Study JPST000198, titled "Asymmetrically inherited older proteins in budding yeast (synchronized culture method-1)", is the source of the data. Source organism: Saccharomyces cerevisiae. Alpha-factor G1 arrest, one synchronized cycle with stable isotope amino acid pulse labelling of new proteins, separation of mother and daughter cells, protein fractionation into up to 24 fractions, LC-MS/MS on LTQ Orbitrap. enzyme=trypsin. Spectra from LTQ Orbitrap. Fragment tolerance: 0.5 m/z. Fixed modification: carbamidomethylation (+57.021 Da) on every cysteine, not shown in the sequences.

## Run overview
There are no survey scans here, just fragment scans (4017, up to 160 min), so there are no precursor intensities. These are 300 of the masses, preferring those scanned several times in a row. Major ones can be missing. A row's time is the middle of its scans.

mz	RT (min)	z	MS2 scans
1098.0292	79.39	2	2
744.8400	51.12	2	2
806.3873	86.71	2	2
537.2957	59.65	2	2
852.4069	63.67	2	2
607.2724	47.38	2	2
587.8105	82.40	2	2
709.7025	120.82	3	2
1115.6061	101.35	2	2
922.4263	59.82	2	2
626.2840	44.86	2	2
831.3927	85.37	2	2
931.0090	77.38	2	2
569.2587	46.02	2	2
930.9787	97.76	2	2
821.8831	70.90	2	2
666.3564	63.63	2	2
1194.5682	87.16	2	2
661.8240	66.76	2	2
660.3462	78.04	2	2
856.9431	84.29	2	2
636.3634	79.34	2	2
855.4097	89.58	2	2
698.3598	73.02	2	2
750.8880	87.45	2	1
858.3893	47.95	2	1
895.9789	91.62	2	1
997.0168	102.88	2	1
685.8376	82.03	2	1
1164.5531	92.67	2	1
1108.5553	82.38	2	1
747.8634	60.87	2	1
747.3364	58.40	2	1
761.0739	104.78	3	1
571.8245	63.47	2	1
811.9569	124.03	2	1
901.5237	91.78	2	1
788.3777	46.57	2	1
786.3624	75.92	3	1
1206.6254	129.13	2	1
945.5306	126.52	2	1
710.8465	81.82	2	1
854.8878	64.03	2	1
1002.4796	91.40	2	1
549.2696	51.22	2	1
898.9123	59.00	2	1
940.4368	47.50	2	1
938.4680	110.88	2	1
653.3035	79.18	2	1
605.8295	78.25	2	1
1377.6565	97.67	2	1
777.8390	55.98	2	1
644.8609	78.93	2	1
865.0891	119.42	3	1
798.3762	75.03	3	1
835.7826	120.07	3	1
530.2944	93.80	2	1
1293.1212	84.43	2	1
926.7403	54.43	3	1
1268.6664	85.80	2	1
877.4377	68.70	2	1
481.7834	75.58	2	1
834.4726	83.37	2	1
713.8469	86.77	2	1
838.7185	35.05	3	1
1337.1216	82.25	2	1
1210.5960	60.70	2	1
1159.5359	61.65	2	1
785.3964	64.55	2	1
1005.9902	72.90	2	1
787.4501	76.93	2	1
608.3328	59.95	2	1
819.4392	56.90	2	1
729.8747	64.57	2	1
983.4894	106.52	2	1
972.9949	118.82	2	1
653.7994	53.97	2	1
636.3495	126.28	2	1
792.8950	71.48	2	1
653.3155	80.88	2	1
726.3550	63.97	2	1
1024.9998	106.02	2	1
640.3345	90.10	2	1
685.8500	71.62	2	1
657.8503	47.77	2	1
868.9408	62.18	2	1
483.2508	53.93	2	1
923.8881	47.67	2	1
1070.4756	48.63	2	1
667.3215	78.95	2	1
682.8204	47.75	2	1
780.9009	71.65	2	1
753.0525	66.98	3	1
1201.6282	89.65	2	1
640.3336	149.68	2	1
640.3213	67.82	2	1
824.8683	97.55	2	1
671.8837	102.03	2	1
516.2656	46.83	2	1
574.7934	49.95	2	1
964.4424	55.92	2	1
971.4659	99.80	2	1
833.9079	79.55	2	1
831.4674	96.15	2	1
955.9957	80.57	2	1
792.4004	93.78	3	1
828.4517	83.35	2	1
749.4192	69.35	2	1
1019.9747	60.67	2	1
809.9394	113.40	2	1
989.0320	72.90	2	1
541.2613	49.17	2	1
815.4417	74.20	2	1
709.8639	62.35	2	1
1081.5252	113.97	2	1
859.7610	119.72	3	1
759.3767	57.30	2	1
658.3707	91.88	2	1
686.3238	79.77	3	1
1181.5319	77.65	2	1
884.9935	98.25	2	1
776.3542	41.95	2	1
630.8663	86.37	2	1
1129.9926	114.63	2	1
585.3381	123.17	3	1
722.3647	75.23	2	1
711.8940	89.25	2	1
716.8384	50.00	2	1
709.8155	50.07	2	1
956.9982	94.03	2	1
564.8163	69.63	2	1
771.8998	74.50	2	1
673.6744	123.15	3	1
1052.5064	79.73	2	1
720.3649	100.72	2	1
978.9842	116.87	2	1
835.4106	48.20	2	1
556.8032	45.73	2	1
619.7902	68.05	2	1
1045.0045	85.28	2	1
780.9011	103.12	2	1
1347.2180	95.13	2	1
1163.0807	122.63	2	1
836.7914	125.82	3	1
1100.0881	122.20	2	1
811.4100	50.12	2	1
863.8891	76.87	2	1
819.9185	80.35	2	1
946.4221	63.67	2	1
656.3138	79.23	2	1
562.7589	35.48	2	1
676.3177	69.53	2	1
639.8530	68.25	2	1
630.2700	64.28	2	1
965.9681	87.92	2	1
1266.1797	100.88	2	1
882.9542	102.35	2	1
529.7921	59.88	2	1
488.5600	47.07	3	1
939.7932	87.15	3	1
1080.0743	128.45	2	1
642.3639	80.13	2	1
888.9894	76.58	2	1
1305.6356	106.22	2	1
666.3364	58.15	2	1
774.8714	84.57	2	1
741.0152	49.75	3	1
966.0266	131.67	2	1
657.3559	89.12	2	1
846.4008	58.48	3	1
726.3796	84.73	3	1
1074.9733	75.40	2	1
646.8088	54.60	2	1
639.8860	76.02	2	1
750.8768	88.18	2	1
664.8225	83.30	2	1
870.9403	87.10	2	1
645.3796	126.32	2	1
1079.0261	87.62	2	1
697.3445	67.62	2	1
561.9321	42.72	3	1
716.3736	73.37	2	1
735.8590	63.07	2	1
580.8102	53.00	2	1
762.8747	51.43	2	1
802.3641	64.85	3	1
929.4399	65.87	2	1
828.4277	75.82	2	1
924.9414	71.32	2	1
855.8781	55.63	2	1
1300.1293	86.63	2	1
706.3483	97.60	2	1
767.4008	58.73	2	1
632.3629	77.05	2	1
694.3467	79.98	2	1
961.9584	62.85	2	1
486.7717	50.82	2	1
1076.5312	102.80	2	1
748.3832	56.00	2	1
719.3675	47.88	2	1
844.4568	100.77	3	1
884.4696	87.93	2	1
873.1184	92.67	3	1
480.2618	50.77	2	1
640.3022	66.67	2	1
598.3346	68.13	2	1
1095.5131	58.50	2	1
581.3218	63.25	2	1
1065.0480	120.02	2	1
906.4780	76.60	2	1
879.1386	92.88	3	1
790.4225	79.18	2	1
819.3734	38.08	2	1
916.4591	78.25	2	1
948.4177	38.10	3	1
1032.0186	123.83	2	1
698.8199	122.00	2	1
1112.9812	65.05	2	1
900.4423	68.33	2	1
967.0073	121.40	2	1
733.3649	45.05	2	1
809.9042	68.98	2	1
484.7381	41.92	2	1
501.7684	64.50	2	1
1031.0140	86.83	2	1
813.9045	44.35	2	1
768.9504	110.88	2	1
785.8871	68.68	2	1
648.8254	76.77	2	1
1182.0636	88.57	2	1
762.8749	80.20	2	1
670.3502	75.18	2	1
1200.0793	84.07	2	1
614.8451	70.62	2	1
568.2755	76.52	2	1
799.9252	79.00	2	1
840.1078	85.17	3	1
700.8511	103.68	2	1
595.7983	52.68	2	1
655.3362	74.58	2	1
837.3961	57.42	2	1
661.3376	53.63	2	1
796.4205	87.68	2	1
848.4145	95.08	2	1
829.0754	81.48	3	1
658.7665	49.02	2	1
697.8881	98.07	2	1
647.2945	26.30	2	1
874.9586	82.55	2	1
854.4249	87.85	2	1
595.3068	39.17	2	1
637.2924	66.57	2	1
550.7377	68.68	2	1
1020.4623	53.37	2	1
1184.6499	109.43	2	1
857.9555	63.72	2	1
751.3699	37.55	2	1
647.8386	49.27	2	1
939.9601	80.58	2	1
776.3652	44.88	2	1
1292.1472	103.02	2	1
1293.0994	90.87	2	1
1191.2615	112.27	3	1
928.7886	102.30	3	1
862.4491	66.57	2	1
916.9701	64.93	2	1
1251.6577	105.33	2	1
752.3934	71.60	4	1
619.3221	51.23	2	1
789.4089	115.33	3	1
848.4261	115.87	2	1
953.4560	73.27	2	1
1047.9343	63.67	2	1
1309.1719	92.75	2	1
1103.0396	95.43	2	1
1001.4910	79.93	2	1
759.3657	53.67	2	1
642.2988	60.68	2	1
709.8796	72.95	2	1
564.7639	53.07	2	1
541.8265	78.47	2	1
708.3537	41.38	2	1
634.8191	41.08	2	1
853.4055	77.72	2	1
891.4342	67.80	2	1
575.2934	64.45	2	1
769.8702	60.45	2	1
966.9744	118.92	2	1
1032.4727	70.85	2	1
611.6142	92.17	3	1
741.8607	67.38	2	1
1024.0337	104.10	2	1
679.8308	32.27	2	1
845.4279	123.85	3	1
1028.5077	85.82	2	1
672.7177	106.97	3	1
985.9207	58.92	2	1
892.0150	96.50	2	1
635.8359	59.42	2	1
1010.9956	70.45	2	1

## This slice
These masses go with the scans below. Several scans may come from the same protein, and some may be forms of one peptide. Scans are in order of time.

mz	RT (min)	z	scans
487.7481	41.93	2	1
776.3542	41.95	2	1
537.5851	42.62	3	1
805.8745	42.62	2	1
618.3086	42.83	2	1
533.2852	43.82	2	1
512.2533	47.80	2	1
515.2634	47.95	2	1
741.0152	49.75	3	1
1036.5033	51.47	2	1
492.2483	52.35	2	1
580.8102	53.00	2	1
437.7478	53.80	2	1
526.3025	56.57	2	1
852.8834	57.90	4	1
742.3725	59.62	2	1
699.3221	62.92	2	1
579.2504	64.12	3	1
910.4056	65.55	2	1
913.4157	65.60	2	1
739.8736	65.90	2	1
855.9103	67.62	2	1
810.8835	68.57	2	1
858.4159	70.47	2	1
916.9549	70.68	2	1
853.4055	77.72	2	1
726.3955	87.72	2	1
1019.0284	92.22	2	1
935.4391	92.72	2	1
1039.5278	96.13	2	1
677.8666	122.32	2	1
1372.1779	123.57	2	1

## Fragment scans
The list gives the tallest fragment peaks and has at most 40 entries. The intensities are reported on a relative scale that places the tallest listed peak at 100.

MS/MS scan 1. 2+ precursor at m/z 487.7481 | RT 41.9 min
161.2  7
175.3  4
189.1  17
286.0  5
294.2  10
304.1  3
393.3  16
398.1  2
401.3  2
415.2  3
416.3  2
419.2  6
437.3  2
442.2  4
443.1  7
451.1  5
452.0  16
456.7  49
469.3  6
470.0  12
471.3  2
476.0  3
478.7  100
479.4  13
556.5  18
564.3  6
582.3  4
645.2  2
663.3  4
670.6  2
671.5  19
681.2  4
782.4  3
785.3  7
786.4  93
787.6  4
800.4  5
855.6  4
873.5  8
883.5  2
Call: TSDDYVLR[+6.0201]
Estimated probability: 0.99
From: Small ribosomal subunit protein eS1B (RPS1B, P23248) (or a close relative)
Assigned peaks:
294.2  y2+
393.3  y3+
556.5  y4+
671.5  y5+
786.4  y6+
873.5  y7+
189.1  b2+
304.1  b3+
419.2  b4+
582.3  b5+
681.2  b6+
855.6  y7-H2O+
401.3  b4-H2O+
564.3  b5-H2O+
663.3  b6-H2O+
161.2  a2+
478.7  p-H2O++
787.6  y6+ isotope

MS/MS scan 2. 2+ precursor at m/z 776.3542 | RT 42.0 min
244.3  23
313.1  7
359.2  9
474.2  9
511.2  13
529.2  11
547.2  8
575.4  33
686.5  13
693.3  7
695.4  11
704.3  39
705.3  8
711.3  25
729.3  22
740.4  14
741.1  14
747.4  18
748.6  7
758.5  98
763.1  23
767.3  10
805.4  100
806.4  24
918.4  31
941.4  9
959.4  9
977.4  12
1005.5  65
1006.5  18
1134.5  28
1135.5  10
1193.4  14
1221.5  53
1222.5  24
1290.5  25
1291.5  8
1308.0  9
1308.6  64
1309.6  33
Call: SGSVSESITETDDPK
Estimated probability: 0.99
From: Ribosome biogenesis ATPase RIX7 (RIX7, Q07844)
Assigned peaks:
244.3  y2+
359.2  y3+
474.2  y4+
575.4  y5+
704.3  y6+
805.4  y7+
918.4  y8+
1005.5  y9+
1134.5  y10+
1221.5  y11+
547.2  b6+
747.4  b8+
977.4  b10+
1193.4  b12+
1308.6  b13+
695.4  y13-H2O++
313.1  b4-H2O+
529.2  b6-H2O+
959.4  b10-H2O+
1290.5  b13-H2O+
767.3  p-H2O++
705.3  y6+ isotope
806.4  y7+ isotope
1006.5  y9+ isotope
1135.5  y10+ isotope
1222.5  y11+ isotope
1291.5  b13-H2O+ isotope
1309.6  b13+ isotope

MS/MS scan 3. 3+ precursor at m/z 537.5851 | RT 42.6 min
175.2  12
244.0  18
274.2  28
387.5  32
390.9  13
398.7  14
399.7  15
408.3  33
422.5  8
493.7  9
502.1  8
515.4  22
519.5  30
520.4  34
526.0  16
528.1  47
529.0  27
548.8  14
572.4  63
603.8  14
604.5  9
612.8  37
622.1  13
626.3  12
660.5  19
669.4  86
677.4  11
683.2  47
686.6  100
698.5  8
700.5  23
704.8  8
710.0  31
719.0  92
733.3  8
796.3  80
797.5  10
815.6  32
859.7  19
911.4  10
Call: HEDDEGIDQGQIVR
Estimated probability: 0.99
From: Epsin-1 (ENT1, Q12518)
Assigned peaks:
175.2  y1+
274.2  y2+
387.5  y3+
515.4  y4+
572.4  y5+
700.5  y6+
815.6  y7+
408.3  y7++
493.7  y9++
626.3  b5+
683.2  b6+
796.3  b7+
398.7  b7++
911.4  b8+
520.4  b9++
612.8  b11++
669.4  b12++
719.0  b13++
603.8  b11-H2O++
660.5  b12-H2O++
710.0  b13-H2O++
548.8  b10++ or y10-H2O++
797.5  b7+ isotope

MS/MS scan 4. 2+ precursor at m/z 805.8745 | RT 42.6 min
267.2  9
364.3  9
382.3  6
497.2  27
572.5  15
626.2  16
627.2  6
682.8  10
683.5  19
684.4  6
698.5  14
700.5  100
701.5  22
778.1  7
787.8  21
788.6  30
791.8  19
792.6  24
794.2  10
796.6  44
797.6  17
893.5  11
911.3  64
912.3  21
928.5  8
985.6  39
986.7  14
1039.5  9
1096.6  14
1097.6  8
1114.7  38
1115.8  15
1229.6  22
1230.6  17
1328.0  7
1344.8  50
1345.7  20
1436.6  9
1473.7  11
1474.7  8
The same neutral mass as scan 3, in a different charge state and at about the same time. The peaks in common include scan 3's b5+, b8+, y5+ and y6+.
Call: HEDDEGIDQGQIVR
Estimated probability: 0.99
From: Epsin-1 (ENT1, Q12518)
Assigned peaks:
572.5  y5+
700.5  y6+
928.5  y8+
985.6  y9+
1114.7  y10+
1229.6  y11+
1344.8  y12+
1473.7  y13+
267.2  b2+
382.3  b3+
497.2  b4+
626.2  b5+
911.3  b8+
1039.5  b9+
1096.6  b10+
1436.6  b13+
1328.0  y12-NH3+
364.3  b3-H2O+
893.5  b8-H2O+
683.5  b6+ or y6-NH3+
627.2  b5+ isotope
701.5  y6+ isotope
912.3  b8+ isotope
986.7  y9+ isotope
1097.6  b10+ isotope
1115.8  y10+ isotope
1230.6  y11+ isotope
1345.7  y12+ isotope
1474.7  y13+ isotope

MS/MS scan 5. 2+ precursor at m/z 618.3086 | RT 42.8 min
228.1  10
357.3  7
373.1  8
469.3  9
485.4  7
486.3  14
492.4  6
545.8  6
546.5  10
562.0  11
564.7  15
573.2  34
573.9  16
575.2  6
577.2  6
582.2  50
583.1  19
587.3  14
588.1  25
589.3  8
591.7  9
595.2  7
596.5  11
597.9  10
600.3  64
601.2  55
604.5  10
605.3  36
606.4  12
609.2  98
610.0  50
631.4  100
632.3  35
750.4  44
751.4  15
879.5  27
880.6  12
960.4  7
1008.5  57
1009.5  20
Call: INEELPEEEK[+6.0201]
Estimated probability: 0.60
From: DNA replication licensing factor MCM3 (MCM3, P24279), if the peptide is right
Assigned peaks:
750.4  y6+
879.5  y7+
1008.5  y8+
562.0  y9++
228.1  b2+
357.3  b3+
486.3  b4+
469.3  b4-NH3+
609.2  p-H2O++
751.4  y6+ isotope
880.6  y7+ isotope
1009.5  y8+ isotope

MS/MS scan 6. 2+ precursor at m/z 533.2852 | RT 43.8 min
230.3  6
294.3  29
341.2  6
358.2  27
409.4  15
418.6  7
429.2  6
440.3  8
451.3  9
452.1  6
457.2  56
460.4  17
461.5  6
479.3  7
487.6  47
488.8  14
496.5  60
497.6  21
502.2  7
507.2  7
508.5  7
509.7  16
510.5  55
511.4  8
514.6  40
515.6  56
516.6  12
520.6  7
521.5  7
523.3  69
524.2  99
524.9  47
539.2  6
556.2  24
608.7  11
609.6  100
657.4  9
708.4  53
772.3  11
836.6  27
Call: NDQVVTDLR[+6.0201]
Estimated probability: 0.99
From: Argininosuccinate lyase (ARG4, P04076)
Assigned peaks:
294.3  y2+
409.4  y3+
510.5  y4+
609.6  y5+
708.4  y6+
836.6  y7+
230.3  b2+
358.2  b3+
457.2  b4+
556.2  b5+
657.4  b6+
772.3  b7+
341.2  b3-NH3+
440.3  b4-NH3+
539.2  b5-NH3+
429.2  a4+
524.2  p-H2O++
511.4  y4+ isotope

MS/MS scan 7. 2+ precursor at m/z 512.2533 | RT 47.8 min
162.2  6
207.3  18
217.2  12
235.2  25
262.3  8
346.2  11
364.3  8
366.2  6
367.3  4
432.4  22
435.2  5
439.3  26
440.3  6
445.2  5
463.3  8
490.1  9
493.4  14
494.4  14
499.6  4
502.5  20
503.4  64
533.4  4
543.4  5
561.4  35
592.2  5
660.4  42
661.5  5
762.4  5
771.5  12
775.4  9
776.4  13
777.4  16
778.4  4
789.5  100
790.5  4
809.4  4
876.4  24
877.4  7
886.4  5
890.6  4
Call: FSEVEGLDK
Estimated probability: 0.99
From: Ubiquitin-activating enzyme E1 1 (UBA1, P22515)
Assigned peaks:
262.3  y2+
432.4  y4+
561.4  y5+
660.4  y6+
789.5  y7+
876.4  y8+
235.2  b2+
364.3  b3+
463.3  b4+
762.4  b7+
543.4  y5-H2O+
771.5  y7-H2O+
217.2  b2-H2O+
346.2  b3-H2O+
445.2  b4-H2O+
207.3  a2+
503.4  p-H2O++
661.5  y6+ isotope
790.5  y7+ isotope

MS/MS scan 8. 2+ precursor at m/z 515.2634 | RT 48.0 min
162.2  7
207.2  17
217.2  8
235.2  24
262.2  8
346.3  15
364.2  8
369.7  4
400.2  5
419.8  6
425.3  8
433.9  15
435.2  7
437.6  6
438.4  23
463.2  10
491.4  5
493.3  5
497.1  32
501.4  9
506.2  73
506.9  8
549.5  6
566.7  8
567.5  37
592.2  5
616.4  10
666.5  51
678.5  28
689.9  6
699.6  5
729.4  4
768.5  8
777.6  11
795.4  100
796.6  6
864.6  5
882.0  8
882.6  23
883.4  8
Relative to scan 7, the neutral mass is about 6.02 Da heavier. The peaks in common include scan 7's b2+, b3+ and b4+. Shifted by that mass: that scan's y4+ to 438.4, y5+ to 567.5, y6+ to 666.5, y7+ to 795.4, y8+ to 882.6.
Call: FSEVEGLDK[+6.0201]
Estimated probability: 0.99
From: Ubiquitin-activating enzyme E1 1 (UBA1, P22515)
Assigned peaks:
438.4  y4+
567.5  y5+
666.5  y6+
795.4  y7+
882.6  y8+
235.2  b2+
364.2  b3+
463.2  b4+
592.2  b5+
549.5  y5-H2O+
864.6  y8-H2O+
217.2  b2-H2O+
346.3  b3-H2O+
207.2  a2+
435.2  a4+
506.2  p-H2O++
796.6  y7+ isotope
883.4  y8+ isotope

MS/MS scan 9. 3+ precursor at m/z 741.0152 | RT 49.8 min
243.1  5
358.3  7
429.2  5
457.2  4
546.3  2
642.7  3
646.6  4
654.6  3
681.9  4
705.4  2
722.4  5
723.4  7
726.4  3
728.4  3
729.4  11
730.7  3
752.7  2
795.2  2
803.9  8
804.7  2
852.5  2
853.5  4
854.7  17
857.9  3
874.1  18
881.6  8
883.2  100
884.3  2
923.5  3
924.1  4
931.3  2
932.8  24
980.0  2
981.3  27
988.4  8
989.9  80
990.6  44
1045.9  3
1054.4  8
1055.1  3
Call: IEDVGTEDATEHATSLNEQR[+6.0201]
Estimated probability: 0.99
From: Protein SAP1 (SAP1, P39955)
Assigned peaks:
853.5  y7+
681.9  y12++
803.9  y14++
854.7  y15++
883.2  y16++
932.8  y17++
989.9  y18++
1054.4  y19++
243.1  b2+
358.3  b3+
457.2  b4+
874.1  y16-H2O++
923.5  y17-H2O++
429.2  a4+
981.3  y18-H2O++ or y18-NH3++

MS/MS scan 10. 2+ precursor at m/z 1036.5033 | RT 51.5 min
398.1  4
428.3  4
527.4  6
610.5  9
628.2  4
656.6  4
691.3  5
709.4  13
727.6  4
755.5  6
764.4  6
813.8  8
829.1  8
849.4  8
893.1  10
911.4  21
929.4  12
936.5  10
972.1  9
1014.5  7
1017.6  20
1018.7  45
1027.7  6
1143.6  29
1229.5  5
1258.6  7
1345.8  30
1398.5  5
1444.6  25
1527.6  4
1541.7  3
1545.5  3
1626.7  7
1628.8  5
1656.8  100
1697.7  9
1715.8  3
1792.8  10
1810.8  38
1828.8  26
Call: EASKPDVSDEQTEEVALPK
Estimated probability: 0.99
From: Nucleolar protein 12 (NOP12, Q08208)
Assigned peaks:
428.3  y4+
527.4  y5+
656.6  y6+
1014.5  y9+
1143.6  y10+
1258.6  y11+
1345.8  y12+
1444.6  y13+
1656.8  y15+
829.1  y15++
893.1  y16++
936.5  y17++
972.1  y18++
628.2  b6+
727.6  b7+
929.4  b9+
1545.5  b14+
1715.8  b16+
1828.8  b17+
1541.7  y14-H2O+
398.1  b4-H2O+
610.5  b6-H2O+
709.4  b7-H2O+
911.4  b9-H2O+
1398.5  b13-H2O+
1527.6  b14-H2O+
1626.7  b15-H2O+
1697.7  b16-H2O+
849.4  b16-H2O++
1810.8  b17-H2O+
1027.7  p-H2O++

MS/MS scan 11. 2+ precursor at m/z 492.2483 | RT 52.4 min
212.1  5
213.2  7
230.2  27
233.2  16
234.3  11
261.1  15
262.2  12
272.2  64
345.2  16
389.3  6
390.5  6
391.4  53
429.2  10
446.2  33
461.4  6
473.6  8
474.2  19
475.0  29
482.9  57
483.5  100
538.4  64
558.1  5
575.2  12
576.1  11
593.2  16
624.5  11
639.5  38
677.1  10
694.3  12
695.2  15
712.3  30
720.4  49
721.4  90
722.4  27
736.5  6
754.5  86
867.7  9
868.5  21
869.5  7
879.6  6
Call: NDDTFLPR[+6.0201]
Estimated probability: 0.99
From: Protein kinase MCK1 (MCK1, P21965)
Assigned peaks:
391.4  y3+
538.4  y4+
639.5  y5+
754.5  y6+
230.2  b2+
345.2  b3+
446.2  b4+
593.2  b5+
736.5  y6-H2O+
212.1  b2-H2O+
213.2  b2-NH3+
429.2  b4-NH3+
575.2  b5-H2O+
483.5  p-H2O++

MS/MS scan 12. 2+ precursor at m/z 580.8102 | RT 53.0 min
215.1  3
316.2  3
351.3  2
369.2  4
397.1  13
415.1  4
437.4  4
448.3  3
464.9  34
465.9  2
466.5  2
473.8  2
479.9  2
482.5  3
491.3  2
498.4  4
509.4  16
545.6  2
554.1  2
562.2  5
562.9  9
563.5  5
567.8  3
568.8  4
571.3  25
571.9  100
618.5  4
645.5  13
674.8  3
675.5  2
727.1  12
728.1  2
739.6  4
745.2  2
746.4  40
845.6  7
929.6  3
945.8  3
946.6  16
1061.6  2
Call: VDTVTYDLTK[+6.0201]
Estimated probability: 0.99
From: Phenylalanine--tRNA ligase alpha subunit (FRS2, P15625)
Assigned peaks:
482.5  y4+
645.5  y5+
746.4  y6+
845.6  y7+
946.6  y8+
473.8  y8++
1061.6  y9+
215.1  b2+
316.2  b3+
415.1  b4+
929.6  y8-NH3+
464.9  y8-H2O++
397.1  b4-H2O+
498.4  b5-H2O+
571.9  p-H2O++

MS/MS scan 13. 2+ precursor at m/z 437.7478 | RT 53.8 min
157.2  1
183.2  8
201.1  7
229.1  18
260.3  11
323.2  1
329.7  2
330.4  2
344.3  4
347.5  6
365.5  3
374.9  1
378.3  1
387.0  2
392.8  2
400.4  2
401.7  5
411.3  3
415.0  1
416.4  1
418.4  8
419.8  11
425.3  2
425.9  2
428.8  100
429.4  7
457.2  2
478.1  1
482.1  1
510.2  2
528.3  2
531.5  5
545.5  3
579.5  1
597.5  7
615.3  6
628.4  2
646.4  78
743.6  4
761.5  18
Call: LDDLASLK
Estimated probability: 0.99
From: N-terminal acetyltransferase A complex subunit NAT1 (NAT1, P12945)
Assigned peaks:
260.3  y2+
347.5  y3+
418.4  y4+
531.5  y5+
646.4  y6+
761.5  y7+
229.1  b2+
344.3  b3+
528.3  b5+
615.3  b6+
400.4  y4-H2O+
743.6  y7-H2O+
597.5  b6-H2O+
428.8  p-H2O++

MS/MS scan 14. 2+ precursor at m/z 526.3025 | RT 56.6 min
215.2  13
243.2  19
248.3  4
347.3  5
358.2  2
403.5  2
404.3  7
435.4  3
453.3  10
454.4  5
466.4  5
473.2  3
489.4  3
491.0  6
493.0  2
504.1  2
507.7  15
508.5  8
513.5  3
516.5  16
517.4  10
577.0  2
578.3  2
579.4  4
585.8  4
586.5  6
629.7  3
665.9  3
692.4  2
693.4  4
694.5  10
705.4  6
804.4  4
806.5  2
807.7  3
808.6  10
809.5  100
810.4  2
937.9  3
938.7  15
Call: IEDDILVTK[+6.0201]
Estimated probability: 0.99
From: Uncharacterized peptidase YFR006W (YFR006W, P43590)
Assigned peaks:
466.4  y4+
579.4  y5+
694.5  y6+
809.5  y7+
938.7  y8+
243.2  b2+
358.2  b3+
473.2  b4+
586.5  b5+
215.2  a2+
810.4  y7+ isotope

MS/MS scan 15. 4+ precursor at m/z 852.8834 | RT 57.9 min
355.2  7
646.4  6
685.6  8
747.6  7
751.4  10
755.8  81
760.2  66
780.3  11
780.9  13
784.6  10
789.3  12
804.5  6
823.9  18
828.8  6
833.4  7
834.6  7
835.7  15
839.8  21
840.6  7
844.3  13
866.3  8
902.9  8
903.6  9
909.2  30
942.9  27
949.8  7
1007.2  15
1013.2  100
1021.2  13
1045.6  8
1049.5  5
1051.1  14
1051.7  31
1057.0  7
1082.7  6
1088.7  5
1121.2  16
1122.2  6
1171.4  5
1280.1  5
Call: QEDPNTQQESVVRPFGMDAETSEADENKEK
Estimated probability: 0.90
From: Chromatin assembly factor 1 subunit B (CAC2, Q04199)
Assigned peaks:
833.4  y7+
1049.5  y9+
949.8  y17++
685.6  y18+++
751.4  y20+++
866.3  y23+++
909.2  y24+++
942.9  y25+++
1013.2  y27+++
1051.1  y28+++
355.2  b3-H2O+
1021.2  b18-H2O++
1121.2  b20-H2O++

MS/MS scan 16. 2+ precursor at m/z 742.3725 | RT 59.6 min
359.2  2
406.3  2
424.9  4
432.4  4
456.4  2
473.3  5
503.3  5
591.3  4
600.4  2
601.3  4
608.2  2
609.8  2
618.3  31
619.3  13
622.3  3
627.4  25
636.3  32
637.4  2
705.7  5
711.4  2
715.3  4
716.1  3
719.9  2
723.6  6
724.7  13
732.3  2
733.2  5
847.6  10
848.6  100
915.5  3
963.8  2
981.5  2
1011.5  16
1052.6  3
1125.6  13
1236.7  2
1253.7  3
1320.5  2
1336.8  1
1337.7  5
Call: TEQNYPELADAVK[+6.0201]
Estimated probability: 0.99
From: Guanosine-diphosphatase (GDA1, P32621)
Assigned peaks:
622.3  y6+
848.6  y8+
424.9  y8++
1011.5  y9+
1125.6  y10+
1253.7  y11+
627.4  y11++
359.2  b3+
473.3  b4+
636.3  b5+
1236.7  y11-NH3+
618.3  b5-H2O+
715.3  b6-H2O+
637.4  b5+ isotope

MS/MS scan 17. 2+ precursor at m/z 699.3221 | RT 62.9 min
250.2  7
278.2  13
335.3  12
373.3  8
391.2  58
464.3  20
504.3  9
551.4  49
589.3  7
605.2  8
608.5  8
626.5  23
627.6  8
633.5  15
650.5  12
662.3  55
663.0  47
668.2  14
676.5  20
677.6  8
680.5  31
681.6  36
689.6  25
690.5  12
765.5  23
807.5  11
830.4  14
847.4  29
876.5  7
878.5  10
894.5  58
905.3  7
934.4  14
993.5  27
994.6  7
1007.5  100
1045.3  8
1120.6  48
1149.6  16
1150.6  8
Call: NYIIEDVSECR
Estimated probability: 0.99
From: RNA polymerase II-associated protein RBA50 (RBA50, Q04418)
Assigned peaks:
335.3  y2+
464.3  y3+
551.4  y4+
650.5  y5+
765.5  y6+
894.5  y7+
1007.5  y8+
1120.6  y9+
278.2  b2+
391.2  b3+
504.3  b4+
847.4  b7+
934.4  b8+
876.5  y7-H2O+
373.3  b3-H2O+
830.4  b7-NH3+
250.2  a2+
633.5  b5+ or y10-H2O++

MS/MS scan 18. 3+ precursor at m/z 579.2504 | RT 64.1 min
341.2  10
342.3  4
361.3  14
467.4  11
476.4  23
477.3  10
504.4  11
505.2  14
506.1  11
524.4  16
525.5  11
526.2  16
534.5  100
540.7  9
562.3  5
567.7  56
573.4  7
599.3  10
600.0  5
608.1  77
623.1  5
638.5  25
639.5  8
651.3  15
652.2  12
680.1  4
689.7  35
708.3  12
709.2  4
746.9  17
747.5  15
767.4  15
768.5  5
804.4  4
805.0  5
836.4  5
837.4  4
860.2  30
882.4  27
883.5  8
Call: QDDYFGKDENYWR
Estimated probability: 0.99
From: Mannosyl-oligosaccharide glucosidase (CWH41, P53008)
Assigned peaks:
361.3  y2+
524.4  y3+
638.5  y4+
767.4  y5+
882.4  y6+
534.5  y8++
608.1  y9++
689.7  y10++
746.9  y11++
804.4  y12++
341.2  b3-H2O+
505.2  b4-NH3+
651.3  b5-H2O+
708.3  b6-H2O+
836.4  b7-H2O+
476.4  b8-H2O++
540.7  b9-H2O++
573.4  p-H2O+++
639.5  y4+ isotope
709.2  b6-H2O+ isotope
768.5  y5+ isotope
883.5  y6+ isotope

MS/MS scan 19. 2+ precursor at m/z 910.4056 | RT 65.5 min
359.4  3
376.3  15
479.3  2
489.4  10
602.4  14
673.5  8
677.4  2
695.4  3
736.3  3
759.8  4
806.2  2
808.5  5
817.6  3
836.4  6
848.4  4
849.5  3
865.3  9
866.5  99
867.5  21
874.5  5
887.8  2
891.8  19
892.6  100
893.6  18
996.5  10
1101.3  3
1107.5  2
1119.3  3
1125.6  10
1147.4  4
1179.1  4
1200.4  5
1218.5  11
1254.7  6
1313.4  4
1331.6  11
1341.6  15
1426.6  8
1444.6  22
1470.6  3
Call: VSYESEECYALINDK
Estimated probability: 0.99
From: Protein TMA108 (TMA108, P40462)
Assigned peaks:
376.3  y3+
489.4  y4+
602.4  y5+
673.5  y6+
836.4  y7+
996.5  y8+
1125.6  y9+
1254.7  y10+
1341.6  y11+
1470.6  y12+
817.6  y13++
479.3  b4+
695.4  b6+
1147.4  b9+
1218.5  b10+
1331.6  b11+
1444.6  b12+
1107.5  y9-H2O+
808.5  y13-H2O++
677.4  b6-H2O+
806.2  b7-H2O+
1200.4  b10-H2O+
1426.6  b12-H2O+

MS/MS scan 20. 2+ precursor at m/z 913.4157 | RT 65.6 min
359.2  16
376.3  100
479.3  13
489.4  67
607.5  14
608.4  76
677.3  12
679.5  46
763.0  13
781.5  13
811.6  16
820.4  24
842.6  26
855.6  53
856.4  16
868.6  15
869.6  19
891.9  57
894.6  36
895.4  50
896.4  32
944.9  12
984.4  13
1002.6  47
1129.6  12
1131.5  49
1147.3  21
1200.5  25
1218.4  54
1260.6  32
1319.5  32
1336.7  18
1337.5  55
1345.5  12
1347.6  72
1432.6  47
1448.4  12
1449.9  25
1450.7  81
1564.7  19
Against scan 19, the neutral mass is about 6.02 Da heavier. Shared peaks include scan 19's b4+, b9+ and b10+. Moved by the same mass: scan 19's y5+ to 608.4, y6+ to 679.5, y7+ to 842.6, y8+ to 1002.6, y9+ to 1131.5.
Call: VSYESEECYALINDK[+6.0201]
Estimated probability: 0.99
From: Protein TMA108 (TMA108, P40462)
Assigned peaks:
608.4  y5+
679.5  y6+
842.6  y7+
1002.6  y8+
1131.5  y9+
1260.6  y10+
1347.6  y11+
820.4  y13++
479.3  b4+
984.4  b8+
1147.3  b9+
1218.4  b10+
811.6  y13-H2O++
677.3  b6-H2O+
1129.6  b9-H2O+
1200.5  b10-H2O+

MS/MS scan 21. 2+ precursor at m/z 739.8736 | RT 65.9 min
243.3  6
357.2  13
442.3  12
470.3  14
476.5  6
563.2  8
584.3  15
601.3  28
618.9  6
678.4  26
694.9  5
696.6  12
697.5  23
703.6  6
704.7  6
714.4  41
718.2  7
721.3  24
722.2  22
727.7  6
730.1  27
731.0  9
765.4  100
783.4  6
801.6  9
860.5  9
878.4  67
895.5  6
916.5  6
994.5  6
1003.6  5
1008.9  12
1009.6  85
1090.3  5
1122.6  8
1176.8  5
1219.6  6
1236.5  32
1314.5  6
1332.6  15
Call: IENIMISDSSEIK
Estimated probability: 0.99
From: Serine/threonine protein kinase KIN1 (KIN1, P13185)
Assigned peaks:
476.5  y4+
563.2  y5+
678.4  y6+
765.4  y7+
878.4  y8+
1009.6  y9+
1122.6  y10+
1236.5  y11+
618.9  y11++
357.2  b3+
470.3  b4+
601.3  b5+
714.4  b6+
801.6  b7+
916.5  b8+
1003.6  b9+
1332.6  b12+
860.5  y8-H2O+
584.3  b5-NH3+
697.5  b6-NH3+
783.4  b7-H2O+
1314.5  b12-H2O+
442.3  a4+

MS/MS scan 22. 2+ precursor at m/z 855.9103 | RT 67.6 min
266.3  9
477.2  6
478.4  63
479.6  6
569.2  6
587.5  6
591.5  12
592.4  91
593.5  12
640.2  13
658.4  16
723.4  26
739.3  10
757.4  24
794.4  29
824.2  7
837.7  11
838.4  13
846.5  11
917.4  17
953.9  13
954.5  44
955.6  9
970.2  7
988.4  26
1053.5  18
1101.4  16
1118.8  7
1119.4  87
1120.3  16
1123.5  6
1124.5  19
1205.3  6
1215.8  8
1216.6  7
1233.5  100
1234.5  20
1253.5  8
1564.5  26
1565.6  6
Call: SEVAAEAVCAMNPDLK[+6.0201]
Estimated probability: 0.99
From: Ubiquitin-activating enzyme E1 1 (UBA1, P22515)
Assigned peaks:
266.3  y2+
478.4  y4+
592.4  y5+
723.4  y6+
794.4  y7+
954.5  y8+
1053.5  y9+
1124.5  y10+
1253.5  y11+
658.4  b7+
757.4  b8+
917.4  b9+
988.4  b10+
1119.4  b11+
1233.5  b12+
569.2  b6-H2O+
640.2  b7-H2O+
1101.4  b11-H2O+
479.6  y4+ isotope
593.5  y5+ isotope
955.6  y8+ isotope
1120.3  b11+ isotope
1234.5  b12+ isotope

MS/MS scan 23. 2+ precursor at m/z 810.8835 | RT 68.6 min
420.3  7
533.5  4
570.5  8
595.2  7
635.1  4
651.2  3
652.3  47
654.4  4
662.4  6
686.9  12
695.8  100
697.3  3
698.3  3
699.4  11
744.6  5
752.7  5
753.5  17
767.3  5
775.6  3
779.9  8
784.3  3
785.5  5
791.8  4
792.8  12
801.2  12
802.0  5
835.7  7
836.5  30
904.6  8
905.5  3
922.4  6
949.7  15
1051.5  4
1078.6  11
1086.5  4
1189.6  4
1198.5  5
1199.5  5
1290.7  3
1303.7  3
Call: DDSPQEIHEFLER[+6.0201]
Estimated probability: 0.99
From: SAGA complex/transcription factor TFIID complex subunit TAF6 (TAF6, P53040)
Assigned peaks:
570.5  y4+
699.4  y5+
836.5  y6+
949.7  y7+
1078.6  y8+
1303.7  y10+
652.3  y10++
695.8  y11++
753.5  y12++
785.5  b7+
922.4  b8+
1051.5  b9+
1198.5  b10+
1189.6  y9-NH3+
686.9  y11-H2O++
654.4  b6-H2O+
767.3  b7-H2O+
904.6  b8-H2O+
1199.5  b10+ isotope

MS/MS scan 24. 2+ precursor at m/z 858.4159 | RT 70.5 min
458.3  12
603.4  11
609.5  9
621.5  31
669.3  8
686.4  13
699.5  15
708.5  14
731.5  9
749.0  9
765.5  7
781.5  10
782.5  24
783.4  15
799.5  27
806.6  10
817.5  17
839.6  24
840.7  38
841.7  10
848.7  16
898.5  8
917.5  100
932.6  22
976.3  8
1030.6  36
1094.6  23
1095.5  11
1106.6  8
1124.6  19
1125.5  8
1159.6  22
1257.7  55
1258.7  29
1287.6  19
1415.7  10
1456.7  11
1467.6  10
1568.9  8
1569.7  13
Call: NWQQEIGEQDEVLK
Estimated probability: 0.99
From: Serine/threonine-protein kinase YPK2/YKR2 (YPK2, P18961)
Assigned peaks:
603.4  y5+
731.5  y6+
917.5  y8+
1030.6  y9+
1159.6  y10+
1287.6  y11+
1415.7  y12+
708.5  y12++
686.4  b5+
799.5  b6+
1456.7  b12+
1569.7  b13+
699.5  y12-H2O++
669.3  b5-NH3+
781.5  b6-H2O+
782.5  b6-NH3+
783.4  b6-NH3+ isotope

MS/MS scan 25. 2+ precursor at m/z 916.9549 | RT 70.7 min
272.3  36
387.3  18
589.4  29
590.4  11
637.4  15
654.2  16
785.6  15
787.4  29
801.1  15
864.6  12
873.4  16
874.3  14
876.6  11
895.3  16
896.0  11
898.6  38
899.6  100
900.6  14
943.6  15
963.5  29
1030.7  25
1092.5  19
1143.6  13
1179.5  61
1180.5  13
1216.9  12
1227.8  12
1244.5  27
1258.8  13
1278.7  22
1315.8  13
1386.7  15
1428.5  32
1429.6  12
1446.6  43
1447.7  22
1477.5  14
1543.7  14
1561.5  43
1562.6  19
Call: LNTILVSESDTAAMDPR
Estimated probability: 0.99
From: Ribosome assembly protein 1 (RIA1, P53893)
Assigned peaks:
272.3  y2+
387.3  y3+
589.4  y5+
876.6  y8+
963.5  y9+
1092.5  y10+
1179.5  y11+
1278.7  y12+
1244.5  b12+
1315.8  b13+
1446.6  b14+
637.4  b6-NH3+
1227.8  b12-NH3+
1543.7  b15-H2O+
590.4  y5+ isotope
1180.5  y11+ isotope
1447.7  b14+ isotope

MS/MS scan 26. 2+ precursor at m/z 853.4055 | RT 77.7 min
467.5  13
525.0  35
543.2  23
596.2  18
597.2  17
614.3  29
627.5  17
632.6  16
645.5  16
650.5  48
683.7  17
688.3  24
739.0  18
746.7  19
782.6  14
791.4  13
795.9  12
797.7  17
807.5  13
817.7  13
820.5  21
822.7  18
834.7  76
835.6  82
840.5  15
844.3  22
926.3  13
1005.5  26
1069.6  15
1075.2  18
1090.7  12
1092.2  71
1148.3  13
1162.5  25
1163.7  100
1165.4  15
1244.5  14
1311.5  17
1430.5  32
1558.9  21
Call: NIDTVASNMDSYLEK[+6.0201]
Estimated probability: 0.99
From: Midasin (MDN1, Q12019)
Assigned peaks:
645.5  y5+
1005.5  y8+
1163.7  y10+
543.2  b5+
614.3  b6+
1148.3  b11+
1311.5  b12+
1244.5  y11-H2O+
596.2  b6-H2O+
844.3  p-H2O++

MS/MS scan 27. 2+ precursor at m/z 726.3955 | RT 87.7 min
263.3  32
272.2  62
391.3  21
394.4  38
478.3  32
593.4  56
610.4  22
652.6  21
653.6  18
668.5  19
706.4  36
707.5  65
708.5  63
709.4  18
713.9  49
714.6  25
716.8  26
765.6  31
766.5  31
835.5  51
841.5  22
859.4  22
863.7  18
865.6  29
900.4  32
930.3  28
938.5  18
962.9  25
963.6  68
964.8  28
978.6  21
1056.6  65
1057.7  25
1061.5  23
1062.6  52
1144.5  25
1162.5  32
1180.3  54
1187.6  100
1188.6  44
Call: EFIVQEIDSLPR[+6.0201]
Estimated probability: 0.99
From: Protein HYM1 (HYM1, P32464)
Assigned peaks:
391.3  y3+
478.3  y4+
593.4  y5+
706.4  y6+
835.5  y7+
963.6  y8+
1062.6  y9+
859.4  b7+
1061.5  b9+
841.5  b7-H2O+

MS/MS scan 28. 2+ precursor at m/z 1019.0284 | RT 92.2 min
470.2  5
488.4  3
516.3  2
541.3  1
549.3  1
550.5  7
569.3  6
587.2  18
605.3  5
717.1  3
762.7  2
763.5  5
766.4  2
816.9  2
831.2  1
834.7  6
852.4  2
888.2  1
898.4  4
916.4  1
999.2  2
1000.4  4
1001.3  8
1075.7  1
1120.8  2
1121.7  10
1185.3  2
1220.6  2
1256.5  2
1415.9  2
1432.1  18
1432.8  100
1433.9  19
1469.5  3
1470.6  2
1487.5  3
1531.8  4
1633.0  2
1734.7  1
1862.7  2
Call: EGFATVPDVTWANVGALQR[+6.0201]
Estimated probability: 0.99
From: Ribosome biogenesis ATPase RIX7 (RIX7, Q07844)
Assigned peaks:
550.5  y5+
763.5  y7+
834.7  y8+
1121.7  y10+
1220.6  y11+
1432.8  y13+
717.1  y13++
1531.8  y14+
1633.0  y15+
605.3  b6+
916.4  b9+
488.4  b5-H2O+
587.2  b6-H2O+
898.4  b9-H2O+
1000.4  b10-NH3+
1433.9  y13+ isotope

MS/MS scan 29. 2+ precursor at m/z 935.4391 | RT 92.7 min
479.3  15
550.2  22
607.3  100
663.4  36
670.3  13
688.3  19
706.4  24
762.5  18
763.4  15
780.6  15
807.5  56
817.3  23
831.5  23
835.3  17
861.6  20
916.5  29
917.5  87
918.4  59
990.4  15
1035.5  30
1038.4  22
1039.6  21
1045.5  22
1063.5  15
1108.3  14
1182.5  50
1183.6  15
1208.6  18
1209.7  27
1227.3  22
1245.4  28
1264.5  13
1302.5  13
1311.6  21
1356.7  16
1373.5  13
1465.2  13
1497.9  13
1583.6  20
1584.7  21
Call: SLGDWEFVETVGAGSMGK
Estimated probability: 0.99
From: Serine/threonine protein kinase KIN1 (KIN1, P13185)
Assigned peaks:
479.3  y5+
550.2  y6+
607.3  y7+
706.4  y8+
807.5  y9+
1035.5  y11+
1182.5  y12+
1311.6  y13+
688.3  b6+
1063.5  b9+
670.3  b6-H2O+
817.3  b7-H2O+
916.5  b8-H2O+
1045.5  b9-H2O+
1302.5  b12-H2O+
835.3  b7+ or y16++
1183.6  y12+ isotope

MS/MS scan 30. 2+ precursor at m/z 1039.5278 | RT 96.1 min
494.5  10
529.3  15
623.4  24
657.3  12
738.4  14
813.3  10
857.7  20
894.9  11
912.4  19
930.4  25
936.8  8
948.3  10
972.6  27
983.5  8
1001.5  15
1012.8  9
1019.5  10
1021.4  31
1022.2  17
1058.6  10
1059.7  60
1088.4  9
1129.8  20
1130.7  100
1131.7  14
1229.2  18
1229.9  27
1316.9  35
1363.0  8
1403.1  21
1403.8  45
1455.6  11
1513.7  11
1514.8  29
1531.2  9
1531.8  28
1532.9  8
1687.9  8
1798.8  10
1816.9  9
Call: no peptide assigned

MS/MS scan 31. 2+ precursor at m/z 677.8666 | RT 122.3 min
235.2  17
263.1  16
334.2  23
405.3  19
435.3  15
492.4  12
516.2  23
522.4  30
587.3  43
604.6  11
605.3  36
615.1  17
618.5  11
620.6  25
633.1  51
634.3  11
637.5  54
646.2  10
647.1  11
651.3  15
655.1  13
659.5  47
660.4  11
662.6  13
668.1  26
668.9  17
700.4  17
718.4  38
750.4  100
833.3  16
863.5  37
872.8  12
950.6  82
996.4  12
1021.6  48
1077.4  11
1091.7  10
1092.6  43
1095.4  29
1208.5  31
Call: DFAASLLDYVLK
Estimated probability: 0.99
From: SAGA complex/transcription factor TFIID complex subunit TAF6 (TAF6, P53040)
Assigned peaks:
522.4  y4+
637.5  y5+
750.4  y6+
863.5  y7+
950.6  y8+
1021.6  y9+
1092.6  y10+
620.6  y11++
263.1  b2+
334.2  b3+
405.3  b4+
492.4  b5+
605.3  b6+
718.4  b7+
833.3  b8+
996.4  b9+
587.3  b6-H2O+
700.4  b7-H2O+
235.2  a2+

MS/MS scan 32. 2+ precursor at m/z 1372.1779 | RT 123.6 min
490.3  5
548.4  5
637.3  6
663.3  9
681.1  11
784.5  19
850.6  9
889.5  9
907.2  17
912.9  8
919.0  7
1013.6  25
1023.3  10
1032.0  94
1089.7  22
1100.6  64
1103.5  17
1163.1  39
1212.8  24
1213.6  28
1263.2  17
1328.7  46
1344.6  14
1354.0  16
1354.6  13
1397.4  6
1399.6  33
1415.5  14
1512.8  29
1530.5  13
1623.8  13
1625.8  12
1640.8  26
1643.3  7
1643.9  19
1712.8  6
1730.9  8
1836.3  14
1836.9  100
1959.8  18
Call: SMTVFDPEPVQLADLSTQFFLTEK
Estimated probability: 0.99
From: Ubiquitin-activating enzyme E1 1 (UBA1, P22515)
Assigned peaks:
490.3  y4+
637.3  y5+
784.5  y6+
1013.6  y8+
1100.6  y9+
1213.6  y10+
1328.7  y11+
1399.6  y12+
1512.8  y13+
1640.8  y14+
1836.9  y16+
919.0  y16++
1032.0  y18++
1089.7  y19++
1163.1  y20++
1212.8  y21++
1263.2  y22++
681.1  b6+
907.2  b8+
1103.5  b10+
1344.6  b12+
1415.5  b13+
1530.5  b14+
1643.9  b15+
1730.9  b16+
1959.8  b18+
1623.8  y14-NH3+
548.4  b5-H2O+
663.3  b6-H2O+
889.5  b8-H2O+
1397.4  b13-H2O+
1625.8  b15-H2O+
1712.8  b16-H2O+

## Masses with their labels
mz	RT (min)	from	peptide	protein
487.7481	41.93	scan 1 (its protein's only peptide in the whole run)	TSDDYVLR[+6.0201]	RPS1B (or a close relative) (rests on one peptide)
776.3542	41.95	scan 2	SGSVSESITETDDPK	RIX7
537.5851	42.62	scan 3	HEDDEGIDQGQIVR	ENT1
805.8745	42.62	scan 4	HEDDEGIDQGQIVR	ENT1
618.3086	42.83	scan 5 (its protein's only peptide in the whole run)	INEELPEEEK[+6.0201] (uncertain)	MCM3, if the peptide is right (rests on one peptide)
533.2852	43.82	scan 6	NDQVVTDLR[+6.0201]	ARG4
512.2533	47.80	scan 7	FSEVEGLDK	UBA1
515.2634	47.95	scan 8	FSEVEGLDK[+6.0201]	UBA1
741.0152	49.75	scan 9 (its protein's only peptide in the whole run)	IEDVGTEDATEHATSLNEQR[+6.0201]	SAP1 (rests on one peptide)
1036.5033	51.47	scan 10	EASKPDVSDEQTEEVALPK	NOP12
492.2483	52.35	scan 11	NDDTFLPR[+6.0201]	MCK1
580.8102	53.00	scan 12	VDTVTYDLTK[+6.0201]	FRS2
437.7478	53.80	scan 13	LDDLASLK	NAT1
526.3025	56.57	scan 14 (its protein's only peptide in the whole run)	IEDDILVTK[+6.0201]	YFR006W (rests on one peptide)
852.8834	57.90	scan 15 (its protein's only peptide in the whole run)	QEDPNTQQESVVRPFGMDAETSEADENKEK	CAC2 (rests on one peptide)
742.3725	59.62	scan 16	TEQNYPELADAVK[+6.0201]	GDA1
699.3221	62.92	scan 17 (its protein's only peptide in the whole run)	NYIIEDVSECR	RBA50 (rests on one peptide)
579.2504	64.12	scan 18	QDDYFGKDENYWR	CWH41
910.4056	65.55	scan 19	VSYESEECYALINDK	TMA108
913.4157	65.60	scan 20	VSYESEECYALINDK[+6.0201]	TMA108
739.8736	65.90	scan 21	IENIMISDSSEIK	KIN1
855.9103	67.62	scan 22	SEVAAEAVCAMNPDLK[+6.0201]	UBA1
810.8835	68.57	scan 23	DDSPQEIHEFLER[+6.0201]	TAF6
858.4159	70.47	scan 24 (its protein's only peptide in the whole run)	NWQQEIGEQDEVLK	YPK2 (rests on one peptide)
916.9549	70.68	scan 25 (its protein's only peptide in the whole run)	LNTILVSESDTAAMDPR	RIA1 (rests on one peptide)
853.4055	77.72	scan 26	NIDTVASNMDSYLEK[+6.0201]	MDN1
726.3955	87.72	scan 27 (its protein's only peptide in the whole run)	EFIVQEIDSLPR[+6.0201]	HYM1 (rests on one peptide)
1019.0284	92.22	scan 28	EGFATVPDVTWANVGALQR[+6.0201]	RIX7
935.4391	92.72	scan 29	SLGDWEFVETVGAGSMGK	KIN1
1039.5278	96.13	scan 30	unlabelled	-
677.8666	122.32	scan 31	DFAASLLDYVLK	TAF6
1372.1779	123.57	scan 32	SMTVFDPEPVQLADLSTQFFLTEK	UBA1

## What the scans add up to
- Scans 2 and 28: 2 peptides of Ribosome biogenesis ATPase RIX7 (RIX7, Q07844). These scans cover residues 156-170 and 522-540 of its 837 residues.
- Scans 7, 8, 22 and 32: 3 peptides of Ubiquitin-activating enzyme E1 1 (UBA1, P22515). These scans cover residues 62-85, 213-221 and 495-510 of its 1024 residues.
- Scans 21 and 29: 2 peptides of Serine/threonine protein kinase KIN1 (KIN1, P13185). These scans cover residues 116-133 and 272-284 of its 1064 residues.
- Scans 23 and 31: 2 peptides of SAGA complex/transcription factor TFIID complex subunit TAF6 (TAF6, P53040). These scans cover residues 330-342 and 348-359 of its 516 residues.